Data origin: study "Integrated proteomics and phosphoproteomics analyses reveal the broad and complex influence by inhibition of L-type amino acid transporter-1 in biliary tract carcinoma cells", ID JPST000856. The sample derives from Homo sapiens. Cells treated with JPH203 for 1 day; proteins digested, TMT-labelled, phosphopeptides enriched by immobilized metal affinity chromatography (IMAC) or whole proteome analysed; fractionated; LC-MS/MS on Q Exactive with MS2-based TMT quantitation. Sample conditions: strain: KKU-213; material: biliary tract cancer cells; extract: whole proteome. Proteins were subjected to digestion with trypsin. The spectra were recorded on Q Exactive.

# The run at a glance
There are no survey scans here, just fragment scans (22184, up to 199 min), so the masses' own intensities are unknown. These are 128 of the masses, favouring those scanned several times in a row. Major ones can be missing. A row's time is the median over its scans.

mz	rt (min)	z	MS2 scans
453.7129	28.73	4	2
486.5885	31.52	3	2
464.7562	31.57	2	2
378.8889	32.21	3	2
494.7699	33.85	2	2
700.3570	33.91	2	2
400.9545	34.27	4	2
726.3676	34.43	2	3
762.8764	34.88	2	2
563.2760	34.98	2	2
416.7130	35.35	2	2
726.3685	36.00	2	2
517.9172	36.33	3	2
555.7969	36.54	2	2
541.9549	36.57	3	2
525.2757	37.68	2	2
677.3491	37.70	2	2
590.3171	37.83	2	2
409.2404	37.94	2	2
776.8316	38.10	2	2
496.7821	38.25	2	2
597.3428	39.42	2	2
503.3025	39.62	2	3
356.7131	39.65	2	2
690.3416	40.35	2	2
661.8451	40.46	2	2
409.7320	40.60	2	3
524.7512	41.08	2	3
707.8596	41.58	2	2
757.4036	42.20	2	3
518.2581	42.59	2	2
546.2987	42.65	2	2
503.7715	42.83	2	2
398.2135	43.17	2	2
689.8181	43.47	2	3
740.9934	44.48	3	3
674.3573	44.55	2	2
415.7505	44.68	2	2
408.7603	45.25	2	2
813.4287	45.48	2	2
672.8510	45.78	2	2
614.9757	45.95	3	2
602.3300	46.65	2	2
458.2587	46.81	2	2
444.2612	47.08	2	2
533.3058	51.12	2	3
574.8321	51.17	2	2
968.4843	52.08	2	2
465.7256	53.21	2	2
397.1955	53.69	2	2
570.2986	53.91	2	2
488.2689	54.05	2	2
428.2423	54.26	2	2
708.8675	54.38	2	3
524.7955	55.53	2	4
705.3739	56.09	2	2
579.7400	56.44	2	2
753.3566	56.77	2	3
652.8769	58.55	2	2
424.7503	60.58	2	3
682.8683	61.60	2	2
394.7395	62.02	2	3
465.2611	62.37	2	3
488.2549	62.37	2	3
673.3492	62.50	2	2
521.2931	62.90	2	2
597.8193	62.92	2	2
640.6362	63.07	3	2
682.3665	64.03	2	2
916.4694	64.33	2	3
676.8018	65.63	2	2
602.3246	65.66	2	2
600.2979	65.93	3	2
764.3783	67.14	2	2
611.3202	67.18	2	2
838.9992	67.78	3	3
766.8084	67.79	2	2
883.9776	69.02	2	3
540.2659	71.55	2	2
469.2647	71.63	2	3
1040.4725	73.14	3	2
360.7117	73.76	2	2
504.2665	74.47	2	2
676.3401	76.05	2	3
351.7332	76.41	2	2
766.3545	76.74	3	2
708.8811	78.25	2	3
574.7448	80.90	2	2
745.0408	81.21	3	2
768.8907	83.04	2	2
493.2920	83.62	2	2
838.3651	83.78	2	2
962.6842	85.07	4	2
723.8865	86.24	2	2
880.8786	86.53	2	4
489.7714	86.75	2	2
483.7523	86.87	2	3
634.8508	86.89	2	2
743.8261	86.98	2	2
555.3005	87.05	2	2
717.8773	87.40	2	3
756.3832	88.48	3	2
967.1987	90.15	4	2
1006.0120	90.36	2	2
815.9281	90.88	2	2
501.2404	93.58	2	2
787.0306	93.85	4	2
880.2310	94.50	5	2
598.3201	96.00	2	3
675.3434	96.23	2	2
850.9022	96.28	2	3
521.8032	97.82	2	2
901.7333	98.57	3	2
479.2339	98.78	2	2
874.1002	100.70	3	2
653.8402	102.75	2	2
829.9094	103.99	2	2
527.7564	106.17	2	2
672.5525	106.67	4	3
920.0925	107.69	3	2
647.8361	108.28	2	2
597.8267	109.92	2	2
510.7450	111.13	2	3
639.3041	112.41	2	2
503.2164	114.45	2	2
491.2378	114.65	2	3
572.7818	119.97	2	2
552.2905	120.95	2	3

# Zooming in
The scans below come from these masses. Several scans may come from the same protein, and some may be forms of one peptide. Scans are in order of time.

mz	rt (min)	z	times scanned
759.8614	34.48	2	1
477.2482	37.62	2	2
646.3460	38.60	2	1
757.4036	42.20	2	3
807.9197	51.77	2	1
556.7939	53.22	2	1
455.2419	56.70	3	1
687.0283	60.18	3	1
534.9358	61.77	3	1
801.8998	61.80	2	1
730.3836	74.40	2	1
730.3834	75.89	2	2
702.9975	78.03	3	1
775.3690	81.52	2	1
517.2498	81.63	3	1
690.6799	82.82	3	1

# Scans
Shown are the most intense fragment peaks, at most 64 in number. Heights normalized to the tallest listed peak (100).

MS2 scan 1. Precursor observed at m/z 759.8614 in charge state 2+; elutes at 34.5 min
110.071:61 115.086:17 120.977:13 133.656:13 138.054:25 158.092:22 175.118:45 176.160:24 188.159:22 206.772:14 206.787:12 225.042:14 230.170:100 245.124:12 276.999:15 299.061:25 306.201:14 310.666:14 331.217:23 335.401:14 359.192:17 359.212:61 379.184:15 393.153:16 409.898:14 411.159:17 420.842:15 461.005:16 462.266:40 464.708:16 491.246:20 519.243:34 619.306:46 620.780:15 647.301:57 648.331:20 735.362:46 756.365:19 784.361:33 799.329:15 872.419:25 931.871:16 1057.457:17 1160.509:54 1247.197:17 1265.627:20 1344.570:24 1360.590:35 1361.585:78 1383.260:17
Annotated peaks: 175.118: y1 +R, 462.266: y4 +LSS, 648.331: y6 +GE, 735.362: y7 +S, 872.419: y8 +H, 1160.509: y10 +C(cam)Q, 359.212: b1 +(tmt)-E, 519.243: b2 +C(cam), 647.301: b3 +Q, 784.361: b4 +H, 464.708: b6 2+ +SG, 1057.457: b7 +E, 158.092: y1-NH3, 245.124: y2-NH3, 620.780: b9-NH3 2+, 331.217: a1, 491.246: a2, 619.306: a3, 756.365: a4, 411.159: internal HSGE, 110.071: H immonium, 230.170: whole tag
Match: (tmt)-EC(cam)QHSGELSSR (prob. 99%)

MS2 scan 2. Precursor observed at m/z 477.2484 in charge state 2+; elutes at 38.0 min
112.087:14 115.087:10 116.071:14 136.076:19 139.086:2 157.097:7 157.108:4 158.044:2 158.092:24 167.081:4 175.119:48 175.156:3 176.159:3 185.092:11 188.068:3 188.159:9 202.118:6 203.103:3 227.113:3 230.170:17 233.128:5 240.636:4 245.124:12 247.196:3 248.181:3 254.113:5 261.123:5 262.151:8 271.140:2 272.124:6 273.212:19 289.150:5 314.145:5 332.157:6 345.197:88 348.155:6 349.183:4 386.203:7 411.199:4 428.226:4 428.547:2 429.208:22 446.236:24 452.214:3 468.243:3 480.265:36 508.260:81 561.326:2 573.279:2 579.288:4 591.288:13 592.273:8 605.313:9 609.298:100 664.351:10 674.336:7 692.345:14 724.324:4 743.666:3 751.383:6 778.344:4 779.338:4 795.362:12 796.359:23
Annotated peaks: 175.119: y1 +R, 262.151: y2 +S, 349.183: y3 +S, 446.236: y4 +P, 609.298: y5 +Y, 157.108: y1-H2O, 158.092: y1-NH3, 245.124: y2-NH3, 332.157: y3-NH3, 428.226: y4-H2O, 429.208: y4-NH3, 591.288: y5-H2O, 592.273: y5-NH3, 227.113: b2-NH3, 468.243: precursor-H2O 2+, 157.097: internal PS-CO, 167.081: internal PS-H2O, 185.092: internal PS, 233.128: internal YP-CO, 254.113: internal PSS-H2O, 261.123: internal YP, 272.124: internal PSS, 348.155: internal YPS, 112.087: R-NH3 immonium, 136.076: Y immonium
Match: SRTYPSSR (prob. 90%)

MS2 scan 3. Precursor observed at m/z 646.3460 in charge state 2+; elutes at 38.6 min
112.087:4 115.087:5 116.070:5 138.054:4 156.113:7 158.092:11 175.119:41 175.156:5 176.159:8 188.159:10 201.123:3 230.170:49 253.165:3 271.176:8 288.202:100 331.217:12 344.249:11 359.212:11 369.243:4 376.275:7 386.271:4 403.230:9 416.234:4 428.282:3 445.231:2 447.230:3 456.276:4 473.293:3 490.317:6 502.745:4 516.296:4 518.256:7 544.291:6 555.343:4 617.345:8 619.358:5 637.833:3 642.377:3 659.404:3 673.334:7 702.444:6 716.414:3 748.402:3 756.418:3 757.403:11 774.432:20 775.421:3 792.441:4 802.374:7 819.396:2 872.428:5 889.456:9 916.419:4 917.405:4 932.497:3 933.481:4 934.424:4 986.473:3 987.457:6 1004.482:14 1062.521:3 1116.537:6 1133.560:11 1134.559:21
Annotated peaks: 376.275: y1 +K(tmt), 490.317: y2 +N, 619.358: y3 +E, 748.402: y4 +E, 933.481: y6 +GQ, 359.212: b1 +(tmt)-E, 416.234: b2 +G, 544.291: b3 +Q, 673.334: b4 +E, 802.374: b5 +E, 916.419: b6 +N, 473.293: y2-NH3, 331.217: a1, 516.296: a3, 637.833: precursor-NH3 2+, 230.170: whole tag
Match: (tmt)-EGQEENK(tmt) (prob. 99%)

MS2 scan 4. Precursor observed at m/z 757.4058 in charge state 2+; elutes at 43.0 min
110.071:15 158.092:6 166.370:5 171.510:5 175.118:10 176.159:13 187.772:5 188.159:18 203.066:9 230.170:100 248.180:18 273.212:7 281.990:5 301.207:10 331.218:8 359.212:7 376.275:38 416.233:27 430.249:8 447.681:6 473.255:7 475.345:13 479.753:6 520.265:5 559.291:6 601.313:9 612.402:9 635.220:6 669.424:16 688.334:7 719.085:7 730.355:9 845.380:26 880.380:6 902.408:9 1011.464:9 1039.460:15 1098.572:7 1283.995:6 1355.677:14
Annotated peaks: 376.275: y1 +K(tmt), 475.345: y2 +V, 612.402: y3 +H, 669.424: y4 +G, 1098.572: y8, 301.207: b1 +(tmt)-A, 416.233: b2 +N(deam), 473.255: b3 +G, 601.313: b4 +Q, 730.355: b5 +E, 845.380: b6 +N(deam), 902.408: b7 +G, 1039.460: b8 +H, 273.212: a1, 1011.464: a8, 110.071: H immonium, 230.170: whole tag
Match: (tmt)-AN(deam)GQEN(deam)GHVK(tmt) (prob. 99%)

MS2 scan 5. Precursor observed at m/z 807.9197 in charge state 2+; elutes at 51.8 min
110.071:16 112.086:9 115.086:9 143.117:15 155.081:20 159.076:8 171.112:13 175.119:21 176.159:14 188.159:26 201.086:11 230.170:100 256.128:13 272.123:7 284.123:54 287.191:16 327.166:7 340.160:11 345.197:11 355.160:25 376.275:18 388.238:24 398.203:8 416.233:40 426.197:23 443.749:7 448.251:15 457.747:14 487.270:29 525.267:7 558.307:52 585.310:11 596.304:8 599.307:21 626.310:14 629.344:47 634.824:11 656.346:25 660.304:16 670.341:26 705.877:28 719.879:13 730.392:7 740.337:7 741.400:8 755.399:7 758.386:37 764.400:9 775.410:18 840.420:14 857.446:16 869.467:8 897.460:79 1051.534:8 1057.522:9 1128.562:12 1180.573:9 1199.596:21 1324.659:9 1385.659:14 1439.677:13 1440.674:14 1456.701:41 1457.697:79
Annotated peaks: 857.446: y9, 1057.522: y11 +AE, 1128.562: y12 +A, 1199.596: y13 +A, 287.191: b1 +(tmt)-G, 416.233: b2 +E, 487.270: b3 +A, 558.307: b4 +A, 629.344: b5 +A, 758.386: b6 +E, 457.747: b7 2+ +R, 599.307: b10 2+ +PGE, 634.824: b11 2+ +A, 670.341: b12 2+ +A, 719.879: b13 2+ +V, 755.399: b14 2+ +A, 159.076: y2-H2O, 840.420: y9-NH3, 897.460: b7-NH3, 1051.534: b9-NH3, 1180.573: b10-NH3, 626.310: b11-NH3 2+, 388.238: a2, 730.392: a6, 143.117: internal AV-CO, 155.081: internal PG, 171.112: internal AV, 201.086: internal EA, 272.123: internal EAA, 284.123: internal PGE, 355.160: internal PGEA, 426.197: internal PGEAA, 525.267: internal PGEAAV, 112.086: R-NH3 immonium, 230.170: whole tag
Match: (tmt)-GEAAAERPGEAAVAS (prob. 99%)

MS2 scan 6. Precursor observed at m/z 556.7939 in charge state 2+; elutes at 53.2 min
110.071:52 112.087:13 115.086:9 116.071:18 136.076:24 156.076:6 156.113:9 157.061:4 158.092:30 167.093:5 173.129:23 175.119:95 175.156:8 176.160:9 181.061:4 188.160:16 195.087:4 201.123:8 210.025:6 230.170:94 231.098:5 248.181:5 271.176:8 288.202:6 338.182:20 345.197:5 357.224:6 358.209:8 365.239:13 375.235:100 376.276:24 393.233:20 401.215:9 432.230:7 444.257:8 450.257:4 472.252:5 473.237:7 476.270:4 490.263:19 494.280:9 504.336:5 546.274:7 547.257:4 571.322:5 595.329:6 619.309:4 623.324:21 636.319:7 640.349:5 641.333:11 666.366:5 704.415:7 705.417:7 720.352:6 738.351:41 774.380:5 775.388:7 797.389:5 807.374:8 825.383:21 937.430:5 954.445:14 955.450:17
Annotated peaks: 175.119: y1 +R, 288.202: y2 +L, 375.235: y3 +S, 490.263: y4 +N(deam), 619.309: y5 +E, 720.352: y6 +T, 393.233: b1 +(tmt)-Y, 494.280: b2 +T, 623.324: b3 +E, 738.351: b4 +N(deam), 825.383: b5 +S, 158.092: y1-NH3, 271.176: y2-NH3, 357.224: y3-H2O, 358.209: y3-NH3, 472.252: y4-H2O, 473.237: y4-NH3, 476.270: b2-H2O, 807.374: b5-H2O, 365.239: a1, 595.329: a3, 797.389: a5, 173.129: internal SL-CO, 201.123: internal SL, 231.098: internal TE, 112.087: R-NH3 immonium, 136.076: Y immonium, 230.170: whole tag
Match: (tmt)-YTEN(deam)SLR (prob. 99%)

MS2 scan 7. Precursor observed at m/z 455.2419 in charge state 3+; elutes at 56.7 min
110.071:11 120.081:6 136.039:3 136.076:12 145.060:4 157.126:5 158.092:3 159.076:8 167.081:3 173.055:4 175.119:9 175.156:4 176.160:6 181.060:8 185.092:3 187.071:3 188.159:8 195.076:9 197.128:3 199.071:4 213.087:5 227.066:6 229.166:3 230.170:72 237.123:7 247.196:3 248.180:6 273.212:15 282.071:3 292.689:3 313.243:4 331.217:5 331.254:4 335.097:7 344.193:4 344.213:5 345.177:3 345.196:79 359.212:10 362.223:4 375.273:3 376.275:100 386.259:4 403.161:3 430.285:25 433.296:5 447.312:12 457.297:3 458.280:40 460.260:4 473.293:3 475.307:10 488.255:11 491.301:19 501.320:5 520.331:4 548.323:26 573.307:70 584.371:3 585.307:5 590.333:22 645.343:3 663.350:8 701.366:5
Annotated peaks: 376.275: y1 +K(tmt), 491.301: y2 +D, 548.323: y3 +G, 663.350: y4 +D, 345.196: b1 +(tmt)-D, 458.280: b2 +L, 573.307: b3 +D, 701.366: b4 +Q, 473.293: y2-H2O, 645.343: y4-H2O, 430.285: a2, 145.060: internal DG-CO, 173.055: internal DG, 230.170: whole tag
Match: (tmt)-DLDQDGDK(tmt) (prob. 99%)

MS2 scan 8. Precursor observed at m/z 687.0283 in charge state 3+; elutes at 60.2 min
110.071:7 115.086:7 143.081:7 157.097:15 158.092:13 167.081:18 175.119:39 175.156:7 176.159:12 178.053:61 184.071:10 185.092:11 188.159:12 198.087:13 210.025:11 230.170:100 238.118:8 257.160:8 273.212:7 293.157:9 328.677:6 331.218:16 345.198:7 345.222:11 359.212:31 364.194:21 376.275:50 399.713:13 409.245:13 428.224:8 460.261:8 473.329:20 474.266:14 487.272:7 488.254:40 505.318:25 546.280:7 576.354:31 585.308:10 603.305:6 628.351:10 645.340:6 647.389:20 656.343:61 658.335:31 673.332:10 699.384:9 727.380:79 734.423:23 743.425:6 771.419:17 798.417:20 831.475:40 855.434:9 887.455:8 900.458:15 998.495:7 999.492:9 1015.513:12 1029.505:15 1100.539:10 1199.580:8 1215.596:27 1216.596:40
Annotated peaks: 376.275: y1 +K(tmt), 505.318: y2 +E, 576.354: y3 +A, 647.389: y4 +A, 734.423: y5 +S, 831.475: y6 +P, 359.212: b1 +(tmt)-E, 488.254: b2 +E, 585.308: b3 +P, 656.343: b4 +A, 727.380: b5 +A, 798.417: b6 +A, 855.434: b7 +G, 999.492: b9 +SG, 658.335: y13-NH3 2+, 331.218: a1, 460.261: a2, 628.351: a4, 699.384: a5, 115.086: internal AA-CO, 143.081: internal AA, 157.097: internal SP-CO, 167.081: internal SP-H2O, 185.092: internal SP, 230.170: whole tag
Match: (tmt)-EEPAAAGSGAASPSAAEK(tmt) (prob. 99%)

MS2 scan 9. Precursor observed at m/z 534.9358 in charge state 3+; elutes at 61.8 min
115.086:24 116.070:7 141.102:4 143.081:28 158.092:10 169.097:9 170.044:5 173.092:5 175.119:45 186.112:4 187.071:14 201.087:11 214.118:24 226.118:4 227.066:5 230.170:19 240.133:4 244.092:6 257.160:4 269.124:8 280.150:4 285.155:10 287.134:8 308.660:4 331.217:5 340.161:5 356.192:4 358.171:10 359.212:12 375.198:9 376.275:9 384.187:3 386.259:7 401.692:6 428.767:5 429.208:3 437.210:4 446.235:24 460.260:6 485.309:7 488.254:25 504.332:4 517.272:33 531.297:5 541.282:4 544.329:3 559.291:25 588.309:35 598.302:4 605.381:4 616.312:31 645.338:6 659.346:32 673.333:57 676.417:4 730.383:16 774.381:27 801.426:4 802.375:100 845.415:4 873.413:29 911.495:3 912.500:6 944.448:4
Annotated peaks: 175.119: y1 +R, 375.198: y3 +AE, 446.235: y4 +A, 517.272: y5 +A, 588.309: y6 +A, 659.346: y7 +A, 730.383: y8 +A, 801.426: y9 +A, 359.212: b1 +(tmt)-E, 488.254: b2 +E, 559.291: b3 +A, 616.312: b4 +G, 673.333: b5 +G, 802.375: b6 +E, 873.413: b7 +A, 944.448: b8 +A, 158.092: y1-NH3, 287.134: y2-NH3, 358.171: y3-NH3, 429.208: y4-NH3, 541.282: b3-H2O, 598.302: b4-H2O, 331.217: a1, 460.260: a2, 531.297: a3, 645.338: a5, 774.381: a6, 845.415: a7, 115.086: internal AA-CO, 143.081: internal AA, 173.092: internal EA-CO, 187.071: internal GE, 201.087: internal EA, 214.118: internal AAA, 244.092: internal GGE, 285.155: internal AAAA, 230.170: whole tag
Match: (tmt)-EEAGGEAAAAAAAER (prob. 99%)

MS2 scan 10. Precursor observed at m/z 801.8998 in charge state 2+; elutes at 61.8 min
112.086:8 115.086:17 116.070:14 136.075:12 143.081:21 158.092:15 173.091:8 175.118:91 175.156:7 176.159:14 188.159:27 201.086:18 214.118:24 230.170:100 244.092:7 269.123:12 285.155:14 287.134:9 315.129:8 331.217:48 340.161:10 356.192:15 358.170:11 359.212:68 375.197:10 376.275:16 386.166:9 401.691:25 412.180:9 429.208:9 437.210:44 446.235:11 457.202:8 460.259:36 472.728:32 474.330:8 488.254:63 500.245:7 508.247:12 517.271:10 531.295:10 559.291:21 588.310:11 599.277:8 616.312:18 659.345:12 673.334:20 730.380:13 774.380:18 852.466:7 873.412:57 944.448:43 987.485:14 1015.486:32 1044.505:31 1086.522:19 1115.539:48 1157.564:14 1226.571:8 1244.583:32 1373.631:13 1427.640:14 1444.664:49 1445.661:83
Same neutral mass as scan 9, in a different charge state and at about the same time. The peaks in common include scan 9's b8, y1, y3, y4, y5, y6, y7 and y8.
Annotated peaks: 175.118: y1 +R, 375.197: y3 +AE, 446.235: y4 +A, 517.271: y5 +A, 588.310: y6 +A, 659.345: y7 +A, 730.380: y8 +A, 987.485: y11 +GEA, 1044.505: y12 +G, 1115.539: y13 +A, 1244.583: y14 +E, 359.212: b1 +(tmt)-E, 488.254: b2 +E, 559.291: b3 +A, 616.312: b4 +G, 673.334: b5 +G, 873.412: b7 +EA, 944.448: b8 +A, 1015.486: b9 +A, 1086.522: b10 +A, 1157.564: b11 +A, 158.092: y1-NH3, 287.134: y2-NH3, 358.170: y3-NH3, 429.208: y4-NH3, 500.245: y5-NH3, 1226.571: y14-H2O, 331.217: a1, 460.259: a2, 531.295: a3, 115.086: internal AA-CO, 143.081: internal AA, 173.091: internal EA-CO, 201.086: internal EA, 214.118: internal AAA, 244.092: internal GGE, 285.155: internal AAAA, 315.129: internal EAGG, 112.086: R-NH3 immonium, 230.170: whole tag
Match: (tmt)-EEAGGEAAAAAAAER (prob. 99%)

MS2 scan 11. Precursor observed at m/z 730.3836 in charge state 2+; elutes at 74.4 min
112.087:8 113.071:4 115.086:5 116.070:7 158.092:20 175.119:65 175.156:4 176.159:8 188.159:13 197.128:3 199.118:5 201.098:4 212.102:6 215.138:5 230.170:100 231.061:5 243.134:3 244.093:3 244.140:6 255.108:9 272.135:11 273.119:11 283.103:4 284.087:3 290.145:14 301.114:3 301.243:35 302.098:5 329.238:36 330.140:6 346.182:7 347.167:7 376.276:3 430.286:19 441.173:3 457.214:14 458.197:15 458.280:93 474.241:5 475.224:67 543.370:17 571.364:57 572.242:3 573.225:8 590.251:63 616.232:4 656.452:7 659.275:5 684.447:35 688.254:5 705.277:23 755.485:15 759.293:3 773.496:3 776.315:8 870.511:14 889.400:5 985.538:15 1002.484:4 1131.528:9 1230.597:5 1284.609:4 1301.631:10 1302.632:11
Annotated peaks: 175.119: y1 +R, 290.145: y2 +N(deam), 347.167: y3 +G, 475.224: y4 +Q, 590.251: y5 +D, 705.277: y6 +N(deam), 776.315: y7 +A, 889.400: y8 +I, 1002.484: y9 +I, 1131.528: y10 +E, 329.238: b1 +(tmt)-V, 458.280: b2 +E, 571.364: b3 +I, 684.447: b4 +I, 755.485: b5 +A, 870.511: b6 +N(deam), 985.538: b7 +D, 158.092: y1-NH3, 272.135: y2-H2O, 273.119: y2-NH3, 330.140: y3-NH3, 457.214: y4-H2O, 458.197: y4-NH3, 572.242: y5-H2O, 573.225: y5-NH3, 688.254: y6-NH3, 759.293: y7-NH3, 301.243: a1, 430.286: a2, 543.370: a3, 656.452: a4, 215.138: internal EI-CO, 231.061: internal N(deam)D, 243.134: internal EI, 244.093: internal DQ, 301.114: internal DQG, 302.098: internal AN(deam)D, 112.087: R-NH3 immonium, 230.170: whole tag
Match: (tmt)-VEIIAN(deam)DQGN(deam)R (prob. 65%); or (tmt)-VEILAN(deam)DQGN(deam)R (prob. 35%)

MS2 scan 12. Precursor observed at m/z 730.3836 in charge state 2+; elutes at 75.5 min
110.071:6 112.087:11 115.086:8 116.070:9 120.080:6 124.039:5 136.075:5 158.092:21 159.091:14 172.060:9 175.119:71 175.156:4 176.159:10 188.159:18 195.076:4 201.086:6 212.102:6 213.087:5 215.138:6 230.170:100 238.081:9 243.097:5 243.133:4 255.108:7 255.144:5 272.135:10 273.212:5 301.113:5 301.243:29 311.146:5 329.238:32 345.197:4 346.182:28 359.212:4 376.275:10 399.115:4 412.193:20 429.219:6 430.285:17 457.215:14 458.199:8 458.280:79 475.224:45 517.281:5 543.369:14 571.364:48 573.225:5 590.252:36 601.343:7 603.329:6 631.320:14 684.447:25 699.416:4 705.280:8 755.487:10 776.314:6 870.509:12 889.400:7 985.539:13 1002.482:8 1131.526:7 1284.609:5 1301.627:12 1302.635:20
Annotated peaks: 175.119: y1 +R, 346.182: y3 +GN, 475.224: y4 +Q(deam), 590.252: y5 +D, 705.280: y6 +N(deam), 776.314: y7 +A, 889.400: y8 +I, 1002.482: y9 +I, 1131.526: y10 +E, 329.238: b1 +(tmt)-V, 458.280: b2 +E, 571.364: b3 +I, 684.447: b4 +I, 755.487: b5 +A, 870.509: b6 +N(deam), 985.539: b7 +D, 158.092: y1-NH3, 272.135: y2-NH3, 457.215: y4-H2O, 458.199: y4-NH3, 573.225: y5-NH3, 301.243: a1, 430.285: a2, 543.369: a3, 215.138: internal EI-CO, 243.133: internal EI, 301.113: internal Q(deam)GN, 112.087: R-NH3 immonium, 230.170: whole tag
Match: (tmt)-VEIIAN(deam)DQ(deam)GNR (prob. 60%); or (tmt)-VEILAN(deam)DQ(deam)GNR (prob. 30%); or (tmt)-VEIIAN(deam)DQGN(deam)R (prob. 10%)

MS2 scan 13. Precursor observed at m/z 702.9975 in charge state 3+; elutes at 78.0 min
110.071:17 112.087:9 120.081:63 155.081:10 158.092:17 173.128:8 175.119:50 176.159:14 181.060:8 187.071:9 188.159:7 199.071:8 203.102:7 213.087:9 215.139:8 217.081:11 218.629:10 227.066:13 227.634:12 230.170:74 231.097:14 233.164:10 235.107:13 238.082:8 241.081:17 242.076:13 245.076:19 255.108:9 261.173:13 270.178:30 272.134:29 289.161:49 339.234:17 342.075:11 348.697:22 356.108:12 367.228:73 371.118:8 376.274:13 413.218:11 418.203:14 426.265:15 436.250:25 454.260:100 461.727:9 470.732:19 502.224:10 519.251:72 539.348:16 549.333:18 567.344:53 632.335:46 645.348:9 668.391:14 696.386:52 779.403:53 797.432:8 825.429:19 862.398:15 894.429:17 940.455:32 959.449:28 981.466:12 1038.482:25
Annotated peaks: 175.119: y1 +R, 289.161: y2 +N, 418.203: y3 +E, 519.251: y4 +T, 632.335: y5 +I, 779.403: y6 +F, 894.429: y7 +D, 981.466: y8 +S, 1038.482: y9 +G, 367.228: b1 +(tmt)-H, 454.260: b2 +S, 227.634: b2 2+, 567.344: b3 +L, 696.386: b4 +E, 348.697: b4 2+, 825.429: b5 +E, 413.218: b5 2+, 940.455: b6 +D, 470.732: b6 2+, 158.092: y1-NH3, 272.134: y2-NH3, 502.224: y4-NH3, 436.250: b2-H2O, 218.629: b2-H2O 2+, 549.333: b3-H2O, 461.727: b6-H2O 2+, 339.234: a1, 426.265: a2, 539.348: a3, 668.391: a4, 797.432: a5, 187.071: internal EG, 203.102: internal TE-CO, 213.087: internal TE-H2O, 215.139: internal IT, 217.081: internal ED-CO, 227.066: internal ED-H2O, 231.097: internal TE, 245.076: internal ED, 110.071: H immonium, 112.087: R-NH3 immonium, 120.081: F immonium, 230.170: whole tag
Match: (tmt)-HSLEEDEGSDFITENR (prob. 99%)

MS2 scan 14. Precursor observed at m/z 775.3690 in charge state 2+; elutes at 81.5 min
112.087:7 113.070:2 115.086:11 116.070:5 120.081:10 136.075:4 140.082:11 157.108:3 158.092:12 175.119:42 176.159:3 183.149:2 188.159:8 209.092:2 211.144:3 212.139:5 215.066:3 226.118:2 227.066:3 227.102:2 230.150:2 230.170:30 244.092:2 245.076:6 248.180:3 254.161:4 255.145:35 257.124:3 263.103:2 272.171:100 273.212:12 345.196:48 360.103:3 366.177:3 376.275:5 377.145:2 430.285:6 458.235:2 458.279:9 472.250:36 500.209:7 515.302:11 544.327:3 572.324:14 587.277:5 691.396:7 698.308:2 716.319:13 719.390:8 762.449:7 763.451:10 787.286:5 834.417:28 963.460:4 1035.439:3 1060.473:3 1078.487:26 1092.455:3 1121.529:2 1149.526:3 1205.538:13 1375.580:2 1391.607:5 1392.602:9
Annotated peaks: 175.119: y1 +R, 272.171: y2 +P, 472.250: y4 +AE, 587.277: y5 +D, 716.319: y6 +E, 1035.439: y9 +GFD, 1092.455: y10 +G, 1205.538: y11 +L, 345.196: b1 +(tmt)-D, 458.279: b2 +L, 515.302: b3 +G, 572.324: b4 +G, 719.390: b5 +F, 834.417: b6 +D, 963.460: b7 +E, 1078.487: b8 +D, 1149.526: b9 +A, 157.108: y1-H2O, 158.092: y1-NH3, 254.161: y2-H2O, 255.145: y2-NH3, 698.308: y6-H2O, 1060.473: b8-H2O, 430.285: a2, 544.327: a4, 691.396: a5, 1121.529: a9, 209.092: internal EP-H2O, 227.066: internal DE-H2O, 227.102: internal EP, 245.076: internal DE, 263.103: internal FD, 360.103: internal DED, 377.145: internal GGFD, 112.087: R-NH3 immonium, 120.081: F immonium, 230.170: whole tag
Match: (tmt)-DLGGFDEDAEPR (prob. 99%)

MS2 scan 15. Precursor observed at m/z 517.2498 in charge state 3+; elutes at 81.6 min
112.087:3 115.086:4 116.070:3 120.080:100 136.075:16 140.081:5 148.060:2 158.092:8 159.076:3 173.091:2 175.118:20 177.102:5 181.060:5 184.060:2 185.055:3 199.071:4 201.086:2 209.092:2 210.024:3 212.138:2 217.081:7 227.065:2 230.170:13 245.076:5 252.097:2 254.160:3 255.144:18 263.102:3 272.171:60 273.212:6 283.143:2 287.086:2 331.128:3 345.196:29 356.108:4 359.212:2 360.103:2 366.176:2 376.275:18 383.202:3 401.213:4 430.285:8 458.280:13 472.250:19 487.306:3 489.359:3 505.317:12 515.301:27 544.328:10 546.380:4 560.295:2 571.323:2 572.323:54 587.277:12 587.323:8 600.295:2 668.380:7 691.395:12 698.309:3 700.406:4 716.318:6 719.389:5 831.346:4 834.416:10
Same neutral mass as scan 14, at another charge and at about the same time. The peaks in common include scan 14's b4, b5, b6, y1, y2, y4, y5 and y6.
Annotated peaks: 175.118: y1 +R, 272.171: y2 +P, 401.213: y3 +E, 472.250: y4 +A, 587.277: y5 +D, 716.318: y6 +E, 831.346: y7 +D, 345.196: b1 +(tmt)-D, 458.280: b2 +L, 515.301: b3 +G, 572.323: b4 +G, 719.389: b5 +F, 834.416: b6 +D, 158.092: y1-NH3, 254.160: y2-H2O, 255.144: y2-NH3, 383.202: y3-H2O, 698.309: y6-H2O, 430.285: a2, 487.306: a3, 544.328: a4, 691.395: a5, 173.091: internal AE-CO, 201.086: internal AE, 217.081: internal DE-CO, 227.065: internal DE-H2O, 245.076: internal DE, 263.102: internal FD, 360.103: internal DED, 112.087: R-NH3 immonium, 120.080: F immonium, 230.170: whole tag
Match: (tmt)-DLGGFDEDAEPR (prob. 99%)

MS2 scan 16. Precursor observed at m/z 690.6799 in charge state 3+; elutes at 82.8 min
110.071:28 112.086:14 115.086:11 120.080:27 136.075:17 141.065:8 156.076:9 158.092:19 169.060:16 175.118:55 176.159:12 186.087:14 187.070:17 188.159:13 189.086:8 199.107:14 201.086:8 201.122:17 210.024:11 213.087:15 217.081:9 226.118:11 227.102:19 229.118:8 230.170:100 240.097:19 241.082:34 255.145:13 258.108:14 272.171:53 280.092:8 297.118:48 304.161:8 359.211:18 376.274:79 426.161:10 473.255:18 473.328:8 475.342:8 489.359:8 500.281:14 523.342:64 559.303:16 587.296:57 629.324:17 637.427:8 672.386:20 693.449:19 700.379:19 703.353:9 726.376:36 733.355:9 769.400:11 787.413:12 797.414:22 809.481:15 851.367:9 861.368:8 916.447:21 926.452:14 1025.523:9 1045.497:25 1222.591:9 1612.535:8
Annotated peaks: 175.118: y1 +R, 272.171: y2 +P, 500.281: y4 +VE, 629.324: y5 +E, 726.376: y6 +P, 797.414: y7 +A, 926.452: y8 +E, 1025.523: y9 +V, 359.211: b1 +(tmt)-E, 473.255: b2 +N, 587.296: b3 +N, 700.379: b4 +I, 787.413: b5 +S, 916.447: b6 +E, 1045.497: b7 +E, 158.092: y1-NH3, 255.145: y2-NH3, 733.355: y13-H2O 2+, 769.400: b5-H2O, 559.303: a3, 672.386: a4, 112.086: R-NH3 immonium, 230.170: whole tag
Match: (tmt)-ENNISEEVEAPEVEPR (prob. 99%)

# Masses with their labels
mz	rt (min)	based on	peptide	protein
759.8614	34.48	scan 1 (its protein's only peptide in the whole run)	(tmt)-EC(cam)QHSGELSSR	DST (rests on one peptide)
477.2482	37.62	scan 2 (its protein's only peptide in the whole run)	SRTYPSSR	TRMT44 (rests on one peptide)
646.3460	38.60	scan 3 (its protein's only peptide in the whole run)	(tmt)-EGQEENK(tmt)	CCZ1 (rests on one peptide)
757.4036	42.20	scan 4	(tmt)-AN(deam)GQEN(deam)GHVK(tmt)	MARCKS (or a close relative)
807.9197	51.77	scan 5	(tmt)-GEAAAERPGEAAVAS	MARCKS
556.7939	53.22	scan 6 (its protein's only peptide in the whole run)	(tmt)-YTEN(deam)SLR	FUT8 (rests on one peptide)
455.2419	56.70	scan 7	(tmt)-DLDQDGDK(tmt)	SDF4
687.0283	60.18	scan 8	(tmt)-EEPAAAGSGAASPSAAEK(tmt)	MARCKS
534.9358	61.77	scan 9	(tmt)-EEAGGEAAAAAAAER	ARID1A
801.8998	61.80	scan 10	(tmt)-EEAGGEAAAAAAAER	ARID1A
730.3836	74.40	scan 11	(tmt)-VEIIAN(deam)DQGN(deam)R (I or L uncertain)	HSPA8 (or a close relative)
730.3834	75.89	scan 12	(tmt)-VEIIAN(deam)DQ(deam)GNR (site uncertain)	HSPA8 (or a close relative)
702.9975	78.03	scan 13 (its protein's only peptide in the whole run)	(tmt)-HSLEEDEGSDFITENR	TXLNG (rests on one peptide)
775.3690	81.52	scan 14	(tmt)-DLGGFDEDAEPR	SDF4
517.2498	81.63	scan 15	(tmt)-DLGGFDEDAEPR	SDF4
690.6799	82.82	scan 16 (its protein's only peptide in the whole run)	(tmt)-ENNISEEVEAPEVEPR	PCIF1 (rests on one peptide)

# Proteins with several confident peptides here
- Scans 4, 5 and 8: 3 peptides of Myristoylated alanine-rich C-kinase substrate (MARCKS, P29966). These scans cover residues 12-26, 31-40 and 70-87 of its 332 residues. 1 of the peptides could also come from a close relative.
- Scans 7, 14 and 15: 2 peptides of 45 kDa calcium-binding protein (SDF4, Q9BRK5). These scans cover residues 86-97 and 244-251 of its 362 residues.